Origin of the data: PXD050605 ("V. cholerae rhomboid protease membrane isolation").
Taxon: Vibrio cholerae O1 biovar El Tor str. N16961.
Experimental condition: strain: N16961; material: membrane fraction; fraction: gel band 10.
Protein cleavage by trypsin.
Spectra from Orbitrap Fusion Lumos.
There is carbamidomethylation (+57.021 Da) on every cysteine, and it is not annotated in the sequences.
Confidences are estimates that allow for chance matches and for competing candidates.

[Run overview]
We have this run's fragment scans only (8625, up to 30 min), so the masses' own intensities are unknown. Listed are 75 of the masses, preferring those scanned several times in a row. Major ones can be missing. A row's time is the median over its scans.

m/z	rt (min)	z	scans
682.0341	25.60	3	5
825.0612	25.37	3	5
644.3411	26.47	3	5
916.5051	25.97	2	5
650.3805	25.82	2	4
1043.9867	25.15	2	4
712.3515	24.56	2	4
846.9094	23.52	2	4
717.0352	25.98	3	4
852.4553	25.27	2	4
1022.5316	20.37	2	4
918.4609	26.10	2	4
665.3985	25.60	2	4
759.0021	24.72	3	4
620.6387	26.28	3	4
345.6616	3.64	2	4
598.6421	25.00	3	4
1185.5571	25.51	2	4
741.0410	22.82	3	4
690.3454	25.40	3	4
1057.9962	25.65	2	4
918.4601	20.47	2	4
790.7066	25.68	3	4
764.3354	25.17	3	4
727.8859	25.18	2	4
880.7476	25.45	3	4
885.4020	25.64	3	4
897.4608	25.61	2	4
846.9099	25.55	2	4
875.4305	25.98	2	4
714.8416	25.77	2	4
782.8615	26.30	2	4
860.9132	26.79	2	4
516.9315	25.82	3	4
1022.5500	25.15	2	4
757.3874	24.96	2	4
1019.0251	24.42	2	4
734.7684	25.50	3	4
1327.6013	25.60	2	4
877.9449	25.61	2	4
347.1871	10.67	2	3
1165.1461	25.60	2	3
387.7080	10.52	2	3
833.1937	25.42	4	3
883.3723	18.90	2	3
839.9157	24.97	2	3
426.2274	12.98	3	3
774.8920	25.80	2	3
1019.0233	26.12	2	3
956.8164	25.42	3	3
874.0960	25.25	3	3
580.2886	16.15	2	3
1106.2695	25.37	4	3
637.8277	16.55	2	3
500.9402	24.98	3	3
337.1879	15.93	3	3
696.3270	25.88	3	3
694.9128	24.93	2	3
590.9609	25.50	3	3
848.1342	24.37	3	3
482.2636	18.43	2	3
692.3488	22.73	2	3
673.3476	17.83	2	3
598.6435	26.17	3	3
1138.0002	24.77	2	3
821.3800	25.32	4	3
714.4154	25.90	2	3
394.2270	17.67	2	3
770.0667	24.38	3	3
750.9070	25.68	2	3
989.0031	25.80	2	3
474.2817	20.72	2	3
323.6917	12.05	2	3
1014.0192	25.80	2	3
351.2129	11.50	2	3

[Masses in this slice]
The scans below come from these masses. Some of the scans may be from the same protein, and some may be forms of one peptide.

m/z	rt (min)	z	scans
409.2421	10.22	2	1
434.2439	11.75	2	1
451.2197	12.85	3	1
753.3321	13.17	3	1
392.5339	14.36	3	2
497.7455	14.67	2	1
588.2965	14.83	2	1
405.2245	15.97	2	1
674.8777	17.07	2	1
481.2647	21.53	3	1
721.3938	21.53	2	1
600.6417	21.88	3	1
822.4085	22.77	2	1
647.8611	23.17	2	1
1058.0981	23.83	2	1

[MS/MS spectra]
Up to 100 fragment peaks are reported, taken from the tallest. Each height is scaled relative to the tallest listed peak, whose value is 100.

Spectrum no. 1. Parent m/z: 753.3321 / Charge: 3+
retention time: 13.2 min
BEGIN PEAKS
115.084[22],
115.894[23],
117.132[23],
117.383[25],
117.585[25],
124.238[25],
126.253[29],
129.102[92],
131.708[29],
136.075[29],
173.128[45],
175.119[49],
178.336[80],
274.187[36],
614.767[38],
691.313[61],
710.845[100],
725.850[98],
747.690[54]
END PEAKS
Fragment annotation: no assignments
Rank 1: no confident match

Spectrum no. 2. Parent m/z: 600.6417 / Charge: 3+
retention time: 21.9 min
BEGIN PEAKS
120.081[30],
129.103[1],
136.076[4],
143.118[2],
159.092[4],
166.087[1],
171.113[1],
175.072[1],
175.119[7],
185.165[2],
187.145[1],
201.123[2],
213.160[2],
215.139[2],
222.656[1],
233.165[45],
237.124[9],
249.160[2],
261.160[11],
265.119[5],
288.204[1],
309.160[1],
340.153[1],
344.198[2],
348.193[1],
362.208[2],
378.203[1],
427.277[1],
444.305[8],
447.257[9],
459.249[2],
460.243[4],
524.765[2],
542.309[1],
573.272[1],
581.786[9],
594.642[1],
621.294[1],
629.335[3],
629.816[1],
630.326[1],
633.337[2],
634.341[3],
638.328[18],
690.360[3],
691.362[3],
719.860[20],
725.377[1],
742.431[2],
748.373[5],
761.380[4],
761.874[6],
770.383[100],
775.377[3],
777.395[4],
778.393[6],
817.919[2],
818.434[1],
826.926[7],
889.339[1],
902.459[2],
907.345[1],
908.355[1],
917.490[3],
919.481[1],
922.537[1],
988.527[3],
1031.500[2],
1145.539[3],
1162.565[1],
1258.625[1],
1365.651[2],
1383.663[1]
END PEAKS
Fragment annotation: 175.119 = y1 | 444.305 = y3 | 222.656 = y3++ | 919.481 = y7 | 460.243 = y7++ | 524.765 = y8++ | 1162.565 = y9 | 581.786 = y9++ | 638.328 = y10++ | 719.860 = y11++ | 770.383 = y12++ | 826.926 = y13++ | 261.160 = b2 | 362.208 = b3 | 427.277 = y3-NH3 | 542.309 = y4-NH3 | 629.335 = y5-NH3 | 902.459 = y7-NH3 | 1031.500 = y8-NH3 | 1145.539 = y9-NH3 | 573.272 = y9-NH3++ | 1258.625 = y10-NH3 | 629.816 = y10-NH3++ | 761.380 = y12-H2O++ | 761.874 = y12-NH3++ | 817.919 = y13-H2O++ | 344.198 = b3-H2O | 233.165 = a2 | 594.642 = parent-H2O+++ | 187.145 = int IT-CO | 201.123 = int LS | 215.139 = int IT | 237.124 = int TY-CO | 265.119 = int TY | 378.203 = int ITY | 120.081 = imm. F | 136.076 = imm. Y
Rank 1: FITYLNECLSDIRR
Conf.: high
Protein: Acetyltransferase component of pyruvate dehydrogenase complex (VC_2413, Q9KPF5)

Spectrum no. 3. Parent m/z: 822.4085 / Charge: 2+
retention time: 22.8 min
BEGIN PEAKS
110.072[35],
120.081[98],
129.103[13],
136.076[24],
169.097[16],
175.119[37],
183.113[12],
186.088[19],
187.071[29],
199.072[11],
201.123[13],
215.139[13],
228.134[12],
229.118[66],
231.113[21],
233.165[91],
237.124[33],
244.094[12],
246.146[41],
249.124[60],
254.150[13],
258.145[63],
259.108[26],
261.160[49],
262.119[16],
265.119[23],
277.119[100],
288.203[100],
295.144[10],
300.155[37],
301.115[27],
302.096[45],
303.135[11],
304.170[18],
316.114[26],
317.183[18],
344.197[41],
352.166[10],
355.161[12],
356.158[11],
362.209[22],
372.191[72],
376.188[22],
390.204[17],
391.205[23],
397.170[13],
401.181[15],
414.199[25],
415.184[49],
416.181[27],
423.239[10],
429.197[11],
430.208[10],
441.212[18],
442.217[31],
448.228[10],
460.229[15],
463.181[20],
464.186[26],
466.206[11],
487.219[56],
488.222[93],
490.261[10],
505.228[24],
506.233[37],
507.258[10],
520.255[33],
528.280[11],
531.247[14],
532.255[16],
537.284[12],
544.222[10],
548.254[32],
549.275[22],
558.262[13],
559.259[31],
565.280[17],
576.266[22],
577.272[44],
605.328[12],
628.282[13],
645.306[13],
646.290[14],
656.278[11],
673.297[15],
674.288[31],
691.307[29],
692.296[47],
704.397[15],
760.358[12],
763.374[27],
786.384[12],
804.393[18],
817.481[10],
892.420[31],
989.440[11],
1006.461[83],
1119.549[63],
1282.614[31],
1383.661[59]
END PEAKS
Against scan 2, this peptide measures about 156.10 Da lighter. Recurring here: that scan's b2, b3 and y1. Shifted by that mass: that scan's y3 to 288.203 (y2 here), y7 to 763.374 (y6 here), y9 to 1006.461 (y8 here).
Fragment annotation: 175.119 = y1 | 288.203 = y2 | 490.261 = y4 | 763.374 = y6 | 892.420 = y7 | 1006.461 = y8 | 1119.549 = y9 | 1282.614 = y10 | 1383.661 = y11 | 261.160 = b2 | 362.209 = b3 | 989.440 = y8-NH3 | 344.197 = b3-H2O | 507.258 = b4-H2O | 233.165 = a2 | 120.081 = imm. F | 136.076 = imm. Y
Rank 1: FITYLNECLSDIR
Conf.: high
Protein: Acetyltransferase component of pyruvate dehydrogenase complex (VC_2413, Q9KPF5)

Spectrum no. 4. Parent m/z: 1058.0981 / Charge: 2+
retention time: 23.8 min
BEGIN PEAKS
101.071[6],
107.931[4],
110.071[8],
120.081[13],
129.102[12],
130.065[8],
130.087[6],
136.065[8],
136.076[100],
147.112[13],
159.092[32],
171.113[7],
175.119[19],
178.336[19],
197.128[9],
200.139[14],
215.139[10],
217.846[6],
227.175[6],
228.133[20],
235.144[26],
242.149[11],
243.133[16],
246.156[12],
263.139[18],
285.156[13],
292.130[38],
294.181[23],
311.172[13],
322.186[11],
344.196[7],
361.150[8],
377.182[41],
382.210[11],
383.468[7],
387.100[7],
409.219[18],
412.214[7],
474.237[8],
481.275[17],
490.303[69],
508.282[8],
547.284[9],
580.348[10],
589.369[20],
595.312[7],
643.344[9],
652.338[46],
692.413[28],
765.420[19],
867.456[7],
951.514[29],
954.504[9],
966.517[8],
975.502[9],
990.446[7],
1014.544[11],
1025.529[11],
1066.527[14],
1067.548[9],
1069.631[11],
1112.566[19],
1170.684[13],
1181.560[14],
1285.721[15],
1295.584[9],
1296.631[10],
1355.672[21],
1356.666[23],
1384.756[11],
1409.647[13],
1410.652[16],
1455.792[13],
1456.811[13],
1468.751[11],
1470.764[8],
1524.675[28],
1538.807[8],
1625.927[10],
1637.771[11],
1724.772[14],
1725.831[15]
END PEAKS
Fragment annotation: 147.112 = y1 | 294.181 = y2 | 490.303 = y4 | 589.369 = y5 | 1069.631 = y10 | 1170.684 = y11 | 1285.721 = y12 | 1625.927 = y16 | 263.139 = b2 | 377.182 = b3 | 547.284 = b5 | 129.102 = y1-H2O | 130.087 = y1-NH3 | 643.344 = b6-NH3 | 235.144 = a2 | 242.149 = int GIA | 285.156 = int NIG | 344.196 = int PVF | 382.210 = int PNGL | 481.275 = int PNGLV | 580.348 = int PNGLVV | 120.081 = imm. F | 136.076 = imm. Y
Rank 1: YVNIGIAVDTPNGLVVPVFK
Conf.: high
Protein: Acetyltransferase component of pyruvate dehydrogenase complex (VC_2413, Q9KPF5)
Probably co-isolated: AGYVSIDNNDDWLGSVYAR, charge 2, m/z 1057.99; its peaks: 175.119 = y1 | 246.156 = y2 | 292.130 = b3 | 409.219 = y3 | 652.338 = y6 | 765.420 = y7 | 1066.527 = y9 | 1181.560 = y10 | 1409.647 = y12 | 1524.675 = y13

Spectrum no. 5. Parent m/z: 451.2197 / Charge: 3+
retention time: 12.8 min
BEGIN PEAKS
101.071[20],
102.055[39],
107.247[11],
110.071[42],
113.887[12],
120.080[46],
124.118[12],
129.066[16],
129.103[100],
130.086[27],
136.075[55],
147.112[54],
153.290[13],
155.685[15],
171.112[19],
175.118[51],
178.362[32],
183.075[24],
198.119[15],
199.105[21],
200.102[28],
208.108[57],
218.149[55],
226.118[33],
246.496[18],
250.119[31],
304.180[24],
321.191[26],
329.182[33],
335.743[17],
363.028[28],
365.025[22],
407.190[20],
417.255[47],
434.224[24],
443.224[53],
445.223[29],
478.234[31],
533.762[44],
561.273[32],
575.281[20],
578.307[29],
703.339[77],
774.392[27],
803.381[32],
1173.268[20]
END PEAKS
Fragment annotation: 147.112 = y1 | 218.149 = y2 | 478.234 = y4 | 304.180 = b2 | 561.273 = b4 | 803.381 = b6 | 129.103 = y1-H2O | 130.086 = y1-NH3 | 329.182 = y3-H2O | 208.108 = b3-NH3++ | 445.223 = parent-H2O+++ | 101.071 = imm. Q | 102.055 = imm. E | 120.080 = imm. F
Rank 1: FRQEQNAMEAK
Conf.: high
Protein: Acetyltransferase component of pyruvate dehydrogenase complex (VC_2413, Q9KPF5)

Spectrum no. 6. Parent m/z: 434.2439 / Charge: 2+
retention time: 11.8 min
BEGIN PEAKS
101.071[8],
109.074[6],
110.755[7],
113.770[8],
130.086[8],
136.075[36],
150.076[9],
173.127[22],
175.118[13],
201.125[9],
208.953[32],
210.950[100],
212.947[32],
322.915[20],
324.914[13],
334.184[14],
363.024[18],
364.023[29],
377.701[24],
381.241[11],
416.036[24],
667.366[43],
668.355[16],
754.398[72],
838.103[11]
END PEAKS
Fragment annotation: 175.118 = y1 | 667.366 = y6 | 334.184 = y6++ | 754.398 = y7 | 377.701 = y7++ | 201.125 = b2 | 173.127 = a2
Rank 1: ISGANLHR
Conf.: fairly high
Protein: Acetyltransferase component of pyruvate dehydrogenase complex (VC_2413, Q9KPF5)

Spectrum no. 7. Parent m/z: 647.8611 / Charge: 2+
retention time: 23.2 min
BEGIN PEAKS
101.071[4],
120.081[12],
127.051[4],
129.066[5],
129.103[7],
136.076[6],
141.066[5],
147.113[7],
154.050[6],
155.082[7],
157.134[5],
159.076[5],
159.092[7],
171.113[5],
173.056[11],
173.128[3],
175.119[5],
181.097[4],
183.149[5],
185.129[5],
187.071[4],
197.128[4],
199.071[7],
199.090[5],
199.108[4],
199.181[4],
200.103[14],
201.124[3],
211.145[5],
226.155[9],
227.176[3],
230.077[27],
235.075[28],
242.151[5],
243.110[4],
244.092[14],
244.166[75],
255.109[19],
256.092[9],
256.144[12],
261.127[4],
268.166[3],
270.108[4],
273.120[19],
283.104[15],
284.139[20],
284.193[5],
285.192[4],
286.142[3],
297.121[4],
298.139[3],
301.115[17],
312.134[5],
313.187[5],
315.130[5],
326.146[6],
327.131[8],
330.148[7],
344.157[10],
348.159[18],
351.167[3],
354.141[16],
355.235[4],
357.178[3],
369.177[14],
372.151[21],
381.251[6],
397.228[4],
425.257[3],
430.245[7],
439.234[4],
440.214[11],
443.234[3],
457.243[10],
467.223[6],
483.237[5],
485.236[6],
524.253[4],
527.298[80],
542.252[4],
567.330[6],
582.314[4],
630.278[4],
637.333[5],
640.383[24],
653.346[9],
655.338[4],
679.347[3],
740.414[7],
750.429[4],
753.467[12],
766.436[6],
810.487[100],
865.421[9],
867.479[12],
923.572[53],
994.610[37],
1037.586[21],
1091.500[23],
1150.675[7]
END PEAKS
Fragment annotation: 147.113 = y1 | 244.166 = y2 | 430.245 = y3 | 527.298 = y4 | 640.383 = y5 | 753.467 = y6 | 810.487 = y7 | 923.572 = y8 | 994.610 = y9 | 173.056 = b2 | 230.077 = b3 | 301.115 = b4 | 372.151 = b5 | 485.236 = b6 | 542.252 = b7 | 655.338 = b8 | 129.103 = y1-H2O | 226.155 = y2-H2O | 283.104 = b4-H2O | 354.141 = b5-H2O | 467.223 = b6-H2O | 637.333 = b8-H2O | 273.120 = a4 | 344.157 = a5 | 457.243 = a6 | 101.071 = int GA-CO | 129.066 = int GA | 157.134 = int AL-CO | 171.113 = int LG | 183.149 = int LP-CO | 185.129 = int AL | 199.181 = int LL-CO | 200.103 = int GAA | 211.145 = int LP | 227.176 = int LL | 242.151 = int ALG | 244.092 = int DGA | 256.144 = int PW-CO | 284.139 = int PW | 313.187 = int GAAL | 315.130 = int DGAA | 355.235 = int ALGL | 381.251 = int GLLP | 159.092 = imm. W
Rank 1: GDGAALGLLPWPK
Conf.: high
Protein: Acetyltransferase component of pyruvate dehydrogenase complex (VC_2413, Q9KPF5)
Probably co-isolated: SM[Oxidation]IIPTMIGLTIAVHNGR, charge 3, m/z 647.35; its peaks: 175.119 = y1 | 235.075 = b2 | 348.159 = b3 | 582.314 = y5 | 653.346 = y6 | 766.436 = y7 | 867.479 = y8 | 1037.586 = y10 | 1150.675 = y11

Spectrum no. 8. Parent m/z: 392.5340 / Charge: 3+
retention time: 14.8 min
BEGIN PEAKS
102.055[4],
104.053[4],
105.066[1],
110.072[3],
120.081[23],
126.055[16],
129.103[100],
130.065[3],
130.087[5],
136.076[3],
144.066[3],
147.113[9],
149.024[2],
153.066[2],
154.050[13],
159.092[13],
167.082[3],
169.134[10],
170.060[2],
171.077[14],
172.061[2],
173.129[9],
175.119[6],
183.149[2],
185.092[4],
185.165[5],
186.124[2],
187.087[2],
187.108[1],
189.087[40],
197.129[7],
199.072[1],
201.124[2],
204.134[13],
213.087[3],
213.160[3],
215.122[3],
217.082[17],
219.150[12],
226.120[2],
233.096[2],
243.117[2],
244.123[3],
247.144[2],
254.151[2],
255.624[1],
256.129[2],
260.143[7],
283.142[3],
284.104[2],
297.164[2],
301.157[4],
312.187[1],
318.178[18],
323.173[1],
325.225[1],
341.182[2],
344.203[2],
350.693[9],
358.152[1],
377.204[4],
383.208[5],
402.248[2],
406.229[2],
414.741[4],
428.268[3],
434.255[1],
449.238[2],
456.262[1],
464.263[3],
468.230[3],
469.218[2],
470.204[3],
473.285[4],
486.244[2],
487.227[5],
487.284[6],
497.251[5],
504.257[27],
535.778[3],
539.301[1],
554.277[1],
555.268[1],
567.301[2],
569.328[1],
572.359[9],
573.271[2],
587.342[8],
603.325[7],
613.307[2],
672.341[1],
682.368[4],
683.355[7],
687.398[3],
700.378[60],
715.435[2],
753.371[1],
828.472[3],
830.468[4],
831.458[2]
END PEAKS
Fragment annotation: 147.113 = y1 | 204.134 = y2 | 318.178 = y3 | 504.257 = y4 | 603.325 = y5 | 700.378 = y6 | 350.693 = y6++ | 828.472 = y7 | 414.741 = y7++ | 217.082 = b2 | 573.271 = b5 | 672.341 = b6 | 129.103 = y1-H2O | 130.087 = y1-NH3 | 186.124 = y2-H2O | 187.108 = y2-NH3 | 486.244 = y4-H2O | 487.227 = y4-NH3 | 683.355 = y6-NH3 | 406.229 = y7-NH3++ | 535.778 = y9-H2O++ | 199.072 = b2-H2O | 189.087 = a2 | 325.225 = int KPV | 358.152 = int WNG | 383.208 = int PVW | 456.262 = int MKPV | 497.251 = int PVWN | 102.055 = imm. E | 104.053 = imm. M | 159.092 = imm. W
Rank 1: SEMKPVWNGK
Conf.: high
Protein: Acetyltransferase component of pyruvate dehydrogenase complex (VC_2413, Q9KPF5)

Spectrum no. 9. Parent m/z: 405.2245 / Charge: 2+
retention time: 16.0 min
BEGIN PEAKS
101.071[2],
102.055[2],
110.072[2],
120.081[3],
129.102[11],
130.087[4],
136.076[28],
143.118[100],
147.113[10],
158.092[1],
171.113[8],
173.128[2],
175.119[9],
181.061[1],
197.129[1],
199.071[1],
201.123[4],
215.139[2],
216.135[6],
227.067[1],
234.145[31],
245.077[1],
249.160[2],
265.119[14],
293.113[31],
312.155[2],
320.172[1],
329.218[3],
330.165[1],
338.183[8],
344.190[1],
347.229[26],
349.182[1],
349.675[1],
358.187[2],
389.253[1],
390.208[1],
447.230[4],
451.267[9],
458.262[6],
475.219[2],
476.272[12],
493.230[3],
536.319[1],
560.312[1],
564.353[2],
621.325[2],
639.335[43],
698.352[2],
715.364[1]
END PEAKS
Fragment annotation: 147.113 = y1 | 234.145 = y2 | 347.229 = y3 | 476.272 = y4 | 639.335 = y5 | 320.172 = y5++ | 171.113 = b2 | 129.102 = y1-H2O | 130.087 = y1-NH3 | 216.135 = y2-H2O | 329.218 = y3-H2O | 458.262 = y4-H2O | 621.325 = y5-H2O | 143.118 = a2 | 173.128 = int LS-CO | 201.123 = int LS | 265.119 = int YE-CO | 293.113 = int YE | 312.155 = int ELS-H2O | 330.165 = int ELS | 493.230 = int YELS | 102.055 = imm. E | 136.076 = imm. Y
Rank 1: GIYELSK
Conf.: high
Protein: Acetyltransferase component of pyruvate dehydrogenase complex (VC_2413, Q9KPF5)
Probably co-isolated: QGHGHVVIVQIGSQR, charge 4, m/z 404.47; its peaks: 175.119 = y1 | 390.208 = y3 | 447.230 = y4 | 560.312 = y5 | 715.364 = b7

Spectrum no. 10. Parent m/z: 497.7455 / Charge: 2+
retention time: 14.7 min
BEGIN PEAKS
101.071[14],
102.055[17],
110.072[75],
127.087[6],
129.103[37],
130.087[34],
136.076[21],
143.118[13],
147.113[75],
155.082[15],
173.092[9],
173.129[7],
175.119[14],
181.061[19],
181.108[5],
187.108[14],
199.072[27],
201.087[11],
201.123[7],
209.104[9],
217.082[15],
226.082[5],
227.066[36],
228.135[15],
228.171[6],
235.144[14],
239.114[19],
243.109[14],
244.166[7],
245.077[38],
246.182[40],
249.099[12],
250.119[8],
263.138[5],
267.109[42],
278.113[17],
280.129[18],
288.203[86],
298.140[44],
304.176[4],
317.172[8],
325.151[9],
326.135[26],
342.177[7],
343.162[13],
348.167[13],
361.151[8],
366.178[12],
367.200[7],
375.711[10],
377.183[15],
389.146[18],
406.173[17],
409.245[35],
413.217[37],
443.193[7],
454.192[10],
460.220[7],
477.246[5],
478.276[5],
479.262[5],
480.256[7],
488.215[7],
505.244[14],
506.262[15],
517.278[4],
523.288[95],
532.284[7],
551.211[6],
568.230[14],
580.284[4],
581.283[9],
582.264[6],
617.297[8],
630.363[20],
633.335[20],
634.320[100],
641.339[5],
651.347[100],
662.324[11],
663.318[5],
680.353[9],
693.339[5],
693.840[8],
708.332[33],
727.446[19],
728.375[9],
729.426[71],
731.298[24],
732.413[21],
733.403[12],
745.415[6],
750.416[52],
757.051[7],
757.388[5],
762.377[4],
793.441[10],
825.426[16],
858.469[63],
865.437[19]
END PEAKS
Fragment annotation: 147.113 = y1 | 246.182 = y2 | 409.245 = y3 | 523.288 = y4 | 651.347 = y5 | 750.416 = y6 | 375.711 = y6++ | 865.437 = y7 | 245.077 = b2 | 129.103 = y1-H2O | 130.087 = y1-NH3 | 228.171 = y2-H2O | 506.262 = y4-NH3 | 634.320 = y5-NH3 | 367.200 = y6-NH3++ | 227.066 = b2-H2O | 326.135 = b3-H2O | 454.192 = b4-H2O | 731.298 = b6-H2O | 102.055 = a1 | 217.082 = a2 | 342.177 = int VQN | 343.162 = int DVQ | 377.183 = int NYV | 406.173 = int QNY | 505.244 = int VQNY | 101.071 = imm. Q | 136.076 = imm. Y
Rank 1: EDVQNYVK
Conf.: high
Protein: Acetyltransferase component of pyruvate dehydrogenase complex (VC_2413, Q9KPF5)
Probably co-isolated: GLPSYPHPK, charge 2, m/z 498.27; its peaks: 244.166 = y2 | 478.276 = y4 | 641.339 = y5 | 728.375 = y6 | 825.426 = y7

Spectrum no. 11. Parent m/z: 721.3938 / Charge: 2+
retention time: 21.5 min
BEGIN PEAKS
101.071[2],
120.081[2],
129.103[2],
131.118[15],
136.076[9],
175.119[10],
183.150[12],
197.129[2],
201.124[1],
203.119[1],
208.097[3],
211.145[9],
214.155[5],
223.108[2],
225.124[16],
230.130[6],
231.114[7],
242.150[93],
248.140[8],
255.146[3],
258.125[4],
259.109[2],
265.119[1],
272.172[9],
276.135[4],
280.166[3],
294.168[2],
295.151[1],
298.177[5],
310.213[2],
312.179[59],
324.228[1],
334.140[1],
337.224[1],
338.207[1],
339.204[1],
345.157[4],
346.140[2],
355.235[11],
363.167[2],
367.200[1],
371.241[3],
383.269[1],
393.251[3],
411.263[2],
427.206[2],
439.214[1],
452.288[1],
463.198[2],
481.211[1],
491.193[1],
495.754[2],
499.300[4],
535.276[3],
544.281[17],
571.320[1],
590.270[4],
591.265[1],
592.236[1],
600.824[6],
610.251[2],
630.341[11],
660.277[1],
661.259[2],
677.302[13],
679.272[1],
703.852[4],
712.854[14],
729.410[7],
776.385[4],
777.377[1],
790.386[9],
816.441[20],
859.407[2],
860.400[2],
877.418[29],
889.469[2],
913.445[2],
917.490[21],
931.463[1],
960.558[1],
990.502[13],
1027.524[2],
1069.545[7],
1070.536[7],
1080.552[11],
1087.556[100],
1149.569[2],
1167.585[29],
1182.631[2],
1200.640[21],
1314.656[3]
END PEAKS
Fragment annotation: 175.119 = y1 | 312.179 = y2 | 427.206 = y3 | 590.270 = y4 | 677.302 = y5 | 790.386 = y6 | 877.418 = y7 | 439.214 = y7++ | 990.502 = y8 | 495.754 = y8++ | 1087.556 = y9 | 544.281 = y9++ | 1200.640 = y10 | 600.824 = y10++ | 242.150 = b2 | 355.235 = b3 | 452.288 = b4 | 294.168 = y2-H2O | 295.151 = y2-NH3 | 660.277 = y5-NH3 | 859.407 = y7-H2O | 860.400 = y7-NH3 | 1069.545 = y9-H2O | 1070.536 = y9-NH3 | 535.276 = y9-H2O++ | 1182.631 = y10-H2O | 225.124 = b2-NH3 | 337.224 = b3-H2O | 338.207 = b3-NH3 | 214.155 = a2 | 183.150 = int LP-CO | 201.124 = int LS | 211.145 = int LP | 280.166 = int PLS-H2O | 298.177 = int PLS | 324.228 = int LPL | 339.204 = int QLP | 411.263 = int LPLS | 101.071 = imm. Q | 136.076 = imm. Y
Rank 1: LQLPLSLSYDHR
Conf.: high
Protein: Acetyltransferase component of pyruvate dehydrogenase complex (VC_2413, Q9KPF5)

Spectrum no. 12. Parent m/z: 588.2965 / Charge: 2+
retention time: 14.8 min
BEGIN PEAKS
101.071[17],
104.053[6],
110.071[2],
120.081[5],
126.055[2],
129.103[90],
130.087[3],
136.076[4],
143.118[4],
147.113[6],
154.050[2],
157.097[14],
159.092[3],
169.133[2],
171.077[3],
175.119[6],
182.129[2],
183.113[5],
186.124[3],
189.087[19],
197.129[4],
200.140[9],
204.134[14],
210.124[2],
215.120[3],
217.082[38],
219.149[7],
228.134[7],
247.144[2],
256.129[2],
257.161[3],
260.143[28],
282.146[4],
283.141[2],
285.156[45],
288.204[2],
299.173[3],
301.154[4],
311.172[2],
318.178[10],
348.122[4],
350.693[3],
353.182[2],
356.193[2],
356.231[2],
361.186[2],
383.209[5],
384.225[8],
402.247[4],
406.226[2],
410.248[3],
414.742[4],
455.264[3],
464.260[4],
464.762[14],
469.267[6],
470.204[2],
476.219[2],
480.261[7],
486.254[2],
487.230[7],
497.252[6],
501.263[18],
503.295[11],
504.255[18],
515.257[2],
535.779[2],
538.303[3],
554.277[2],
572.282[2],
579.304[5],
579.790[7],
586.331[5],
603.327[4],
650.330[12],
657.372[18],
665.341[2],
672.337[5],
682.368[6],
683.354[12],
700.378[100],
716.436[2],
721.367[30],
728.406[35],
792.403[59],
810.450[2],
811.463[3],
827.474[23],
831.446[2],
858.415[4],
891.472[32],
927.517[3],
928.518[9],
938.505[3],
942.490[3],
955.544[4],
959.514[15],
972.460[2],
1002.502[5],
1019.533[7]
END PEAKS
Same neutral mass as scan 8, at another charge and at about the same time. Recurring here: scan 8's y1, y2, y3, y4, y5, y6, y6++ and y7++.
Fragment annotation: 147.113 = y1 | 204.134 = y2 | 318.178 = y3 | 504.255 = y4 | 603.327 = y5 | 700.378 = y6 | 350.693 = y6++ | 414.742 = y7++ | 959.514 = y8 | 480.261 = y8++ | 217.082 = b2 | 348.122 = b3 | 476.219 = b4 | 672.337 = b6 | 858.415 = b7 | 972.460 = b8 | 129.103 = y1-H2O | 130.087 = y1-NH3 | 186.124 = y2-H2O | 301.154 = y3-NH3 | 487.230 = y4-NH3 | 683.354 = y6-NH3 | 406.226 = y7-NH3++ | 942.490 = y8-NH3 | 535.779 = y9-H2O++ | 189.087 = a2 | 579.790 = parent-NH3++ | 383.209 = int PVW | 497.252 = int PVWN | 104.053 = imm. M | 159.092 = imm. W
Rank 1: SEMKPVWNGK
Conf.: high
Protein: Acetyltransferase component of pyruvate dehydrogenase complex (VC_2413, Q9KPF5)
Probably co-isolated: GVQVAAM[Oxidation]TNLR, charge 2, m/z 588.31; its peaks: 157.097 = b2 | 175.119 = y1 | 285.156 = b3 | 288.204 = y2 | 384.225 = b4 | 402.247 = y3 | 455.264 = b5 | 503.295 = y4 | 650.330 = y5 | 721.367 = y6 | 792.403 = y7 | 891.472 = y8 | 1019.533 = y9

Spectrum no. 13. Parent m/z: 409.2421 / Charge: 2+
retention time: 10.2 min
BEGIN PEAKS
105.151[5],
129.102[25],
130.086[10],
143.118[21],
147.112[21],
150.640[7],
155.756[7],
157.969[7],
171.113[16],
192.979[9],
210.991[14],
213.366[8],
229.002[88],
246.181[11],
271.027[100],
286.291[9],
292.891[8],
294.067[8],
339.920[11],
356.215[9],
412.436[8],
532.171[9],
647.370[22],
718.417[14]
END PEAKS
Fragment annotation: 147.112 = y1 | 246.181 = y2 | 647.370 = y6 | 171.113 = b2 | 129.102 = y1-H2O | 130.086 = y1-NH3 | 143.118 = a2
Rank 1: VATGDKVK
Conf.: high
Protein: Acetyltransferase component of pyruvate dehydrogenase complex (VC_2413, Q9KPF5)

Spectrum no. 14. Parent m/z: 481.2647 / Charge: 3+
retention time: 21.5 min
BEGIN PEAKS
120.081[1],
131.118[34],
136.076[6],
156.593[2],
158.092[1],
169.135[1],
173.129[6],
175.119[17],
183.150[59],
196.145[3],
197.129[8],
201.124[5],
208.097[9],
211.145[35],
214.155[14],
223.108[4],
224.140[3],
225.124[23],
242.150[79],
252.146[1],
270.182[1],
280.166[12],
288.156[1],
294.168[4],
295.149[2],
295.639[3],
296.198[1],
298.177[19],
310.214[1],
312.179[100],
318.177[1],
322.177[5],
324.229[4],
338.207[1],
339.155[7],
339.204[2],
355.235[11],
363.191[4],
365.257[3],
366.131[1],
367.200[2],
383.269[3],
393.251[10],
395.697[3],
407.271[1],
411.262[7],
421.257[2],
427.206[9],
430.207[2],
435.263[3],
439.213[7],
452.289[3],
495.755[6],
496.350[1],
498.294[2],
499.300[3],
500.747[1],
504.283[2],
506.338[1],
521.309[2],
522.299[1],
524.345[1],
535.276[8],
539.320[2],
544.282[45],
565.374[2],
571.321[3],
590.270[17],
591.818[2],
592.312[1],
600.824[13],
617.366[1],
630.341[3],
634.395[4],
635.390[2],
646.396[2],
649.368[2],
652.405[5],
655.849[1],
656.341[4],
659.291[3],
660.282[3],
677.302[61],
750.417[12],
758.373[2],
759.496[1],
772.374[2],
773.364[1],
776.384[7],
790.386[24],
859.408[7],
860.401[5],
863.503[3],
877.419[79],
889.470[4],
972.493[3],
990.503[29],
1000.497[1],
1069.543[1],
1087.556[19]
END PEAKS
The same neutral mass as scan 11, at another charge and at about the same time. The peaks in common include that scan's y6, y7, y7++, y8, y8++, y9, y9++ and y10++.
Fragment annotation: 175.119 = y1 | 312.179 = y2 | 156.593 = y2++ | 427.206 = y3 | 590.270 = y4 | 295.639 = y4++ | 677.302 = y5 | 339.155 = y5++ | 790.386 = y6 | 395.697 = y6++ | 877.419 = y7 | 439.213 = y7++ | 990.503 = y8 | 495.755 = y8++ | 1087.556 = y9 | 544.282 = y9++ | 363.191 = y9+++ | 600.824 = y10++ | 242.150 = b2 | 355.235 = b3 | 452.289 = b4 | 565.374 = b5 | 652.405 = b6 | 158.092 = y1-NH3 | 294.168 = y2-H2O | 295.149 = y2-NH3 | 659.291 = y5-H2O | 772.374 = y6-H2O | 773.364 = y6-NH3 | 859.408 = y7-H2O | 430.207 = y7-H2O++ | 972.493 = y8-H2O | 1069.543 = y9-H2O | 535.276 = y9-H2O++ | 591.818 = y10-H2O++ | 592.312 = y10-NH3++ | 655.849 = y11-H2O++ | 656.341 = y11-NH3++ | 224.140 = b2-H2O | 225.124 = b2-NH3 | 338.207 = b3-NH3 | 435.263 = b4-NH3 | 634.395 = b6-H2O | 214.155 = a2 | 173.129 = int LS-CO | 183.150 = int LP-CO | 201.124 = int LS | 211.145 = int LP | 280.166 = int PLS-H2O | 288.156 = int SLS | 298.177 = int PLS | 324.229 = int LPL | 339.204 = int QLP | 366.131 = int SYD | 411.262 = int LPLS | 498.294 = int PLSLS | 136.076 = imm. Y
Rank 1: LQLPLSLSYDHR
Conf.: high
Protein: Acetyltransferase component of pyruvate dehydrogenase complex (VC_2413, Q9KPF5)

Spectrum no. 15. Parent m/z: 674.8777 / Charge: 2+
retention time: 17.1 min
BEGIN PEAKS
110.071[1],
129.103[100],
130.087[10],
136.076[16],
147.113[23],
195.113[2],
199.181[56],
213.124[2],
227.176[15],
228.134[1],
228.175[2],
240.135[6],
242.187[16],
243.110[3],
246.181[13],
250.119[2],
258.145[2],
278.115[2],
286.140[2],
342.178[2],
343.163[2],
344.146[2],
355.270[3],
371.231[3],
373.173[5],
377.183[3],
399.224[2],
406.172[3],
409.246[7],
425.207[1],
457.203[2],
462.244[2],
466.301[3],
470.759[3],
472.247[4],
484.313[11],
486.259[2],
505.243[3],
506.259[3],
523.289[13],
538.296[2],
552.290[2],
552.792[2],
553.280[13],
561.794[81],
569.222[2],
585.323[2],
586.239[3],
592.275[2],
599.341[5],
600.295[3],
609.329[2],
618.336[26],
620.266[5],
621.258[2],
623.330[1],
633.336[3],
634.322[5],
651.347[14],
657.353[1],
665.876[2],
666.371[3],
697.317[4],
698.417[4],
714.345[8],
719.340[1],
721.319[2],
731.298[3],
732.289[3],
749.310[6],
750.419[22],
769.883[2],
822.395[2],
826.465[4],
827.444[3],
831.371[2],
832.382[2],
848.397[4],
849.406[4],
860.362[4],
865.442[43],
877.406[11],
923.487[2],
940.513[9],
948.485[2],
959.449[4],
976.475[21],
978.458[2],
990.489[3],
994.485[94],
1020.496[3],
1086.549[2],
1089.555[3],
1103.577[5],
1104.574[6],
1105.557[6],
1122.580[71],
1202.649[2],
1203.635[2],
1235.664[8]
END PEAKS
Against scan 10, this peptide measures about 354.26 Da heavier. The peaks in common include scan 10's y1, y2, y3, y4, y5, y6 and y7. Shifted by that mass: scan 10's b2 to 599.341 (b5 here).
Fragment annotation: 147.113 = y1 | 246.181 = y2 | 409.246 = y3 | 523.289 = y4 | 651.347 = y5 | 750.419 = y6 | 865.442 = y7 | 994.485 = y8 | 1122.580 = y9 | 561.794 = y9++ | 1235.664 = y10 | 618.336 = y10++ | 227.176 = b2 | 355.270 = b3 | 484.313 = b4 | 599.341 = b5 | 826.465 = b7 | 940.513 = b8 | 470.759 = b8++ | 1103.577 = b9 | 552.290 = b9++ | 1202.649 = b10 | 129.103 = y1-H2O | 130.087 = y1-NH3 | 506.259 = y4-NH3 | 634.322 = y5-NH3 | 976.475 = y8-H2O | 1104.574 = y9-H2O | 1105.557 = y9-NH3 | 552.792 = y9-H2O++ | 553.280 = y9-NH3++ | 609.329 = y10-H2O++ | 466.301 = b4-H2O | 923.487 = b8-NH3 | 462.244 = b8-NH3++ | 1086.549 = b9-NH3 | 199.181 = a2 | 665.876 = parent-H2O++ | 666.371 = parent-NH3++ | 228.134 = int VQ | 240.135 = int KE-H2O | 242.187 = int LK | 243.110 = int QN | 250.119 = int NY-CO | 258.145 = int KE | 278.115 = int NY | 342.178 = int VQN | 343.163 = int DVQ | 344.146 = int EDV | 371.231 = int LKE | 373.173 = int KED | 377.183 = int NYV | 406.172 = int QNY | 457.203 = int DVQN | 486.259 = int LKED | 505.243 = int VQNY | 136.076 = imm. Y
Rank 1: ILKEDVQNYVK
Conf.: high
Protein: Acetyltransferase component of pyruvate dehydrogenase complex (VC_2413, Q9KPF5)

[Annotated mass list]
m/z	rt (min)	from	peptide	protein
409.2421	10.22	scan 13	VATGDKVK	Acetyltransferase component of pyruvate dehydrogenase complex (Q9KPF5)
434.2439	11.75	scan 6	ISGANLHR	Acetyltransferase component of pyruvate dehydrogenase complex (Q9KPF5)
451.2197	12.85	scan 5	FRQEQNAMEAK	Acetyltransferase component of pyruvate dehydrogenase complex (Q9KPF5)
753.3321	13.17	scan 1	unlabelled	-
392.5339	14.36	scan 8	SEMKPVWNGK	Acetyltransferase component of pyruvate dehydrogenase complex (Q9KPF5)
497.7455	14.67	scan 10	EDVQNYVK	Acetyltransferase component of pyruvate dehydrogenase complex (Q9KPF5)
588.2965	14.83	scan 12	SEMKPVWNGK	Acetyltransferase component of pyruvate dehydrogenase complex (Q9KPF5)
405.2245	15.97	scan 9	GIYELSK	Acetyltransferase component of pyruvate dehydrogenase complex (Q9KPF5)
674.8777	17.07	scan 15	ILKEDVQNYVK	Acetyltransferase component of pyruvate dehydrogenase complex (Q9KPF5)
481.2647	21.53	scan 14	LQLPLSLSYDHR	Acetyltransferase component of pyruvate dehydrogenase complex (Q9KPF5)
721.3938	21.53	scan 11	LQLPLSLSYDHR	Acetyltransferase component of pyruvate dehydrogenase complex (Q9KPF5)
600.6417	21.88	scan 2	FITYLNECLSDIRR	Acetyltransferase component of pyruvate dehydrogenase complex (Q9KPF5)
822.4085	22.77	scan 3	FITYLNECLSDIR	Acetyltransferase component of pyruvate dehydrogenase complex (Q9KPF5)
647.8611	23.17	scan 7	GDGAALGLLPWPK	Acetyltransferase component of pyruvate dehydrogenase complex (Q9KPF5)
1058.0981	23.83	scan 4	YVNIGIAVDTPNGLVVPVFK	Acetyltransferase component of pyruvate dehydrogenase complex (Q9KPF5)

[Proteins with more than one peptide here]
- Scans 2, 3, 4, 5, 6, 7, 8, 9, 10, 11, 12, 13, 14 and 15: 12 peptides of Acetyltransferase component of pyruvate dehydrogenase complex (VC_2413, Q9KPF5). These scans cover residues 266-273, 356-366, 384-396, 416-423, 445-455, 498-517, 523-529, 583-592, 598-609 and 619-632 of its 635 residues.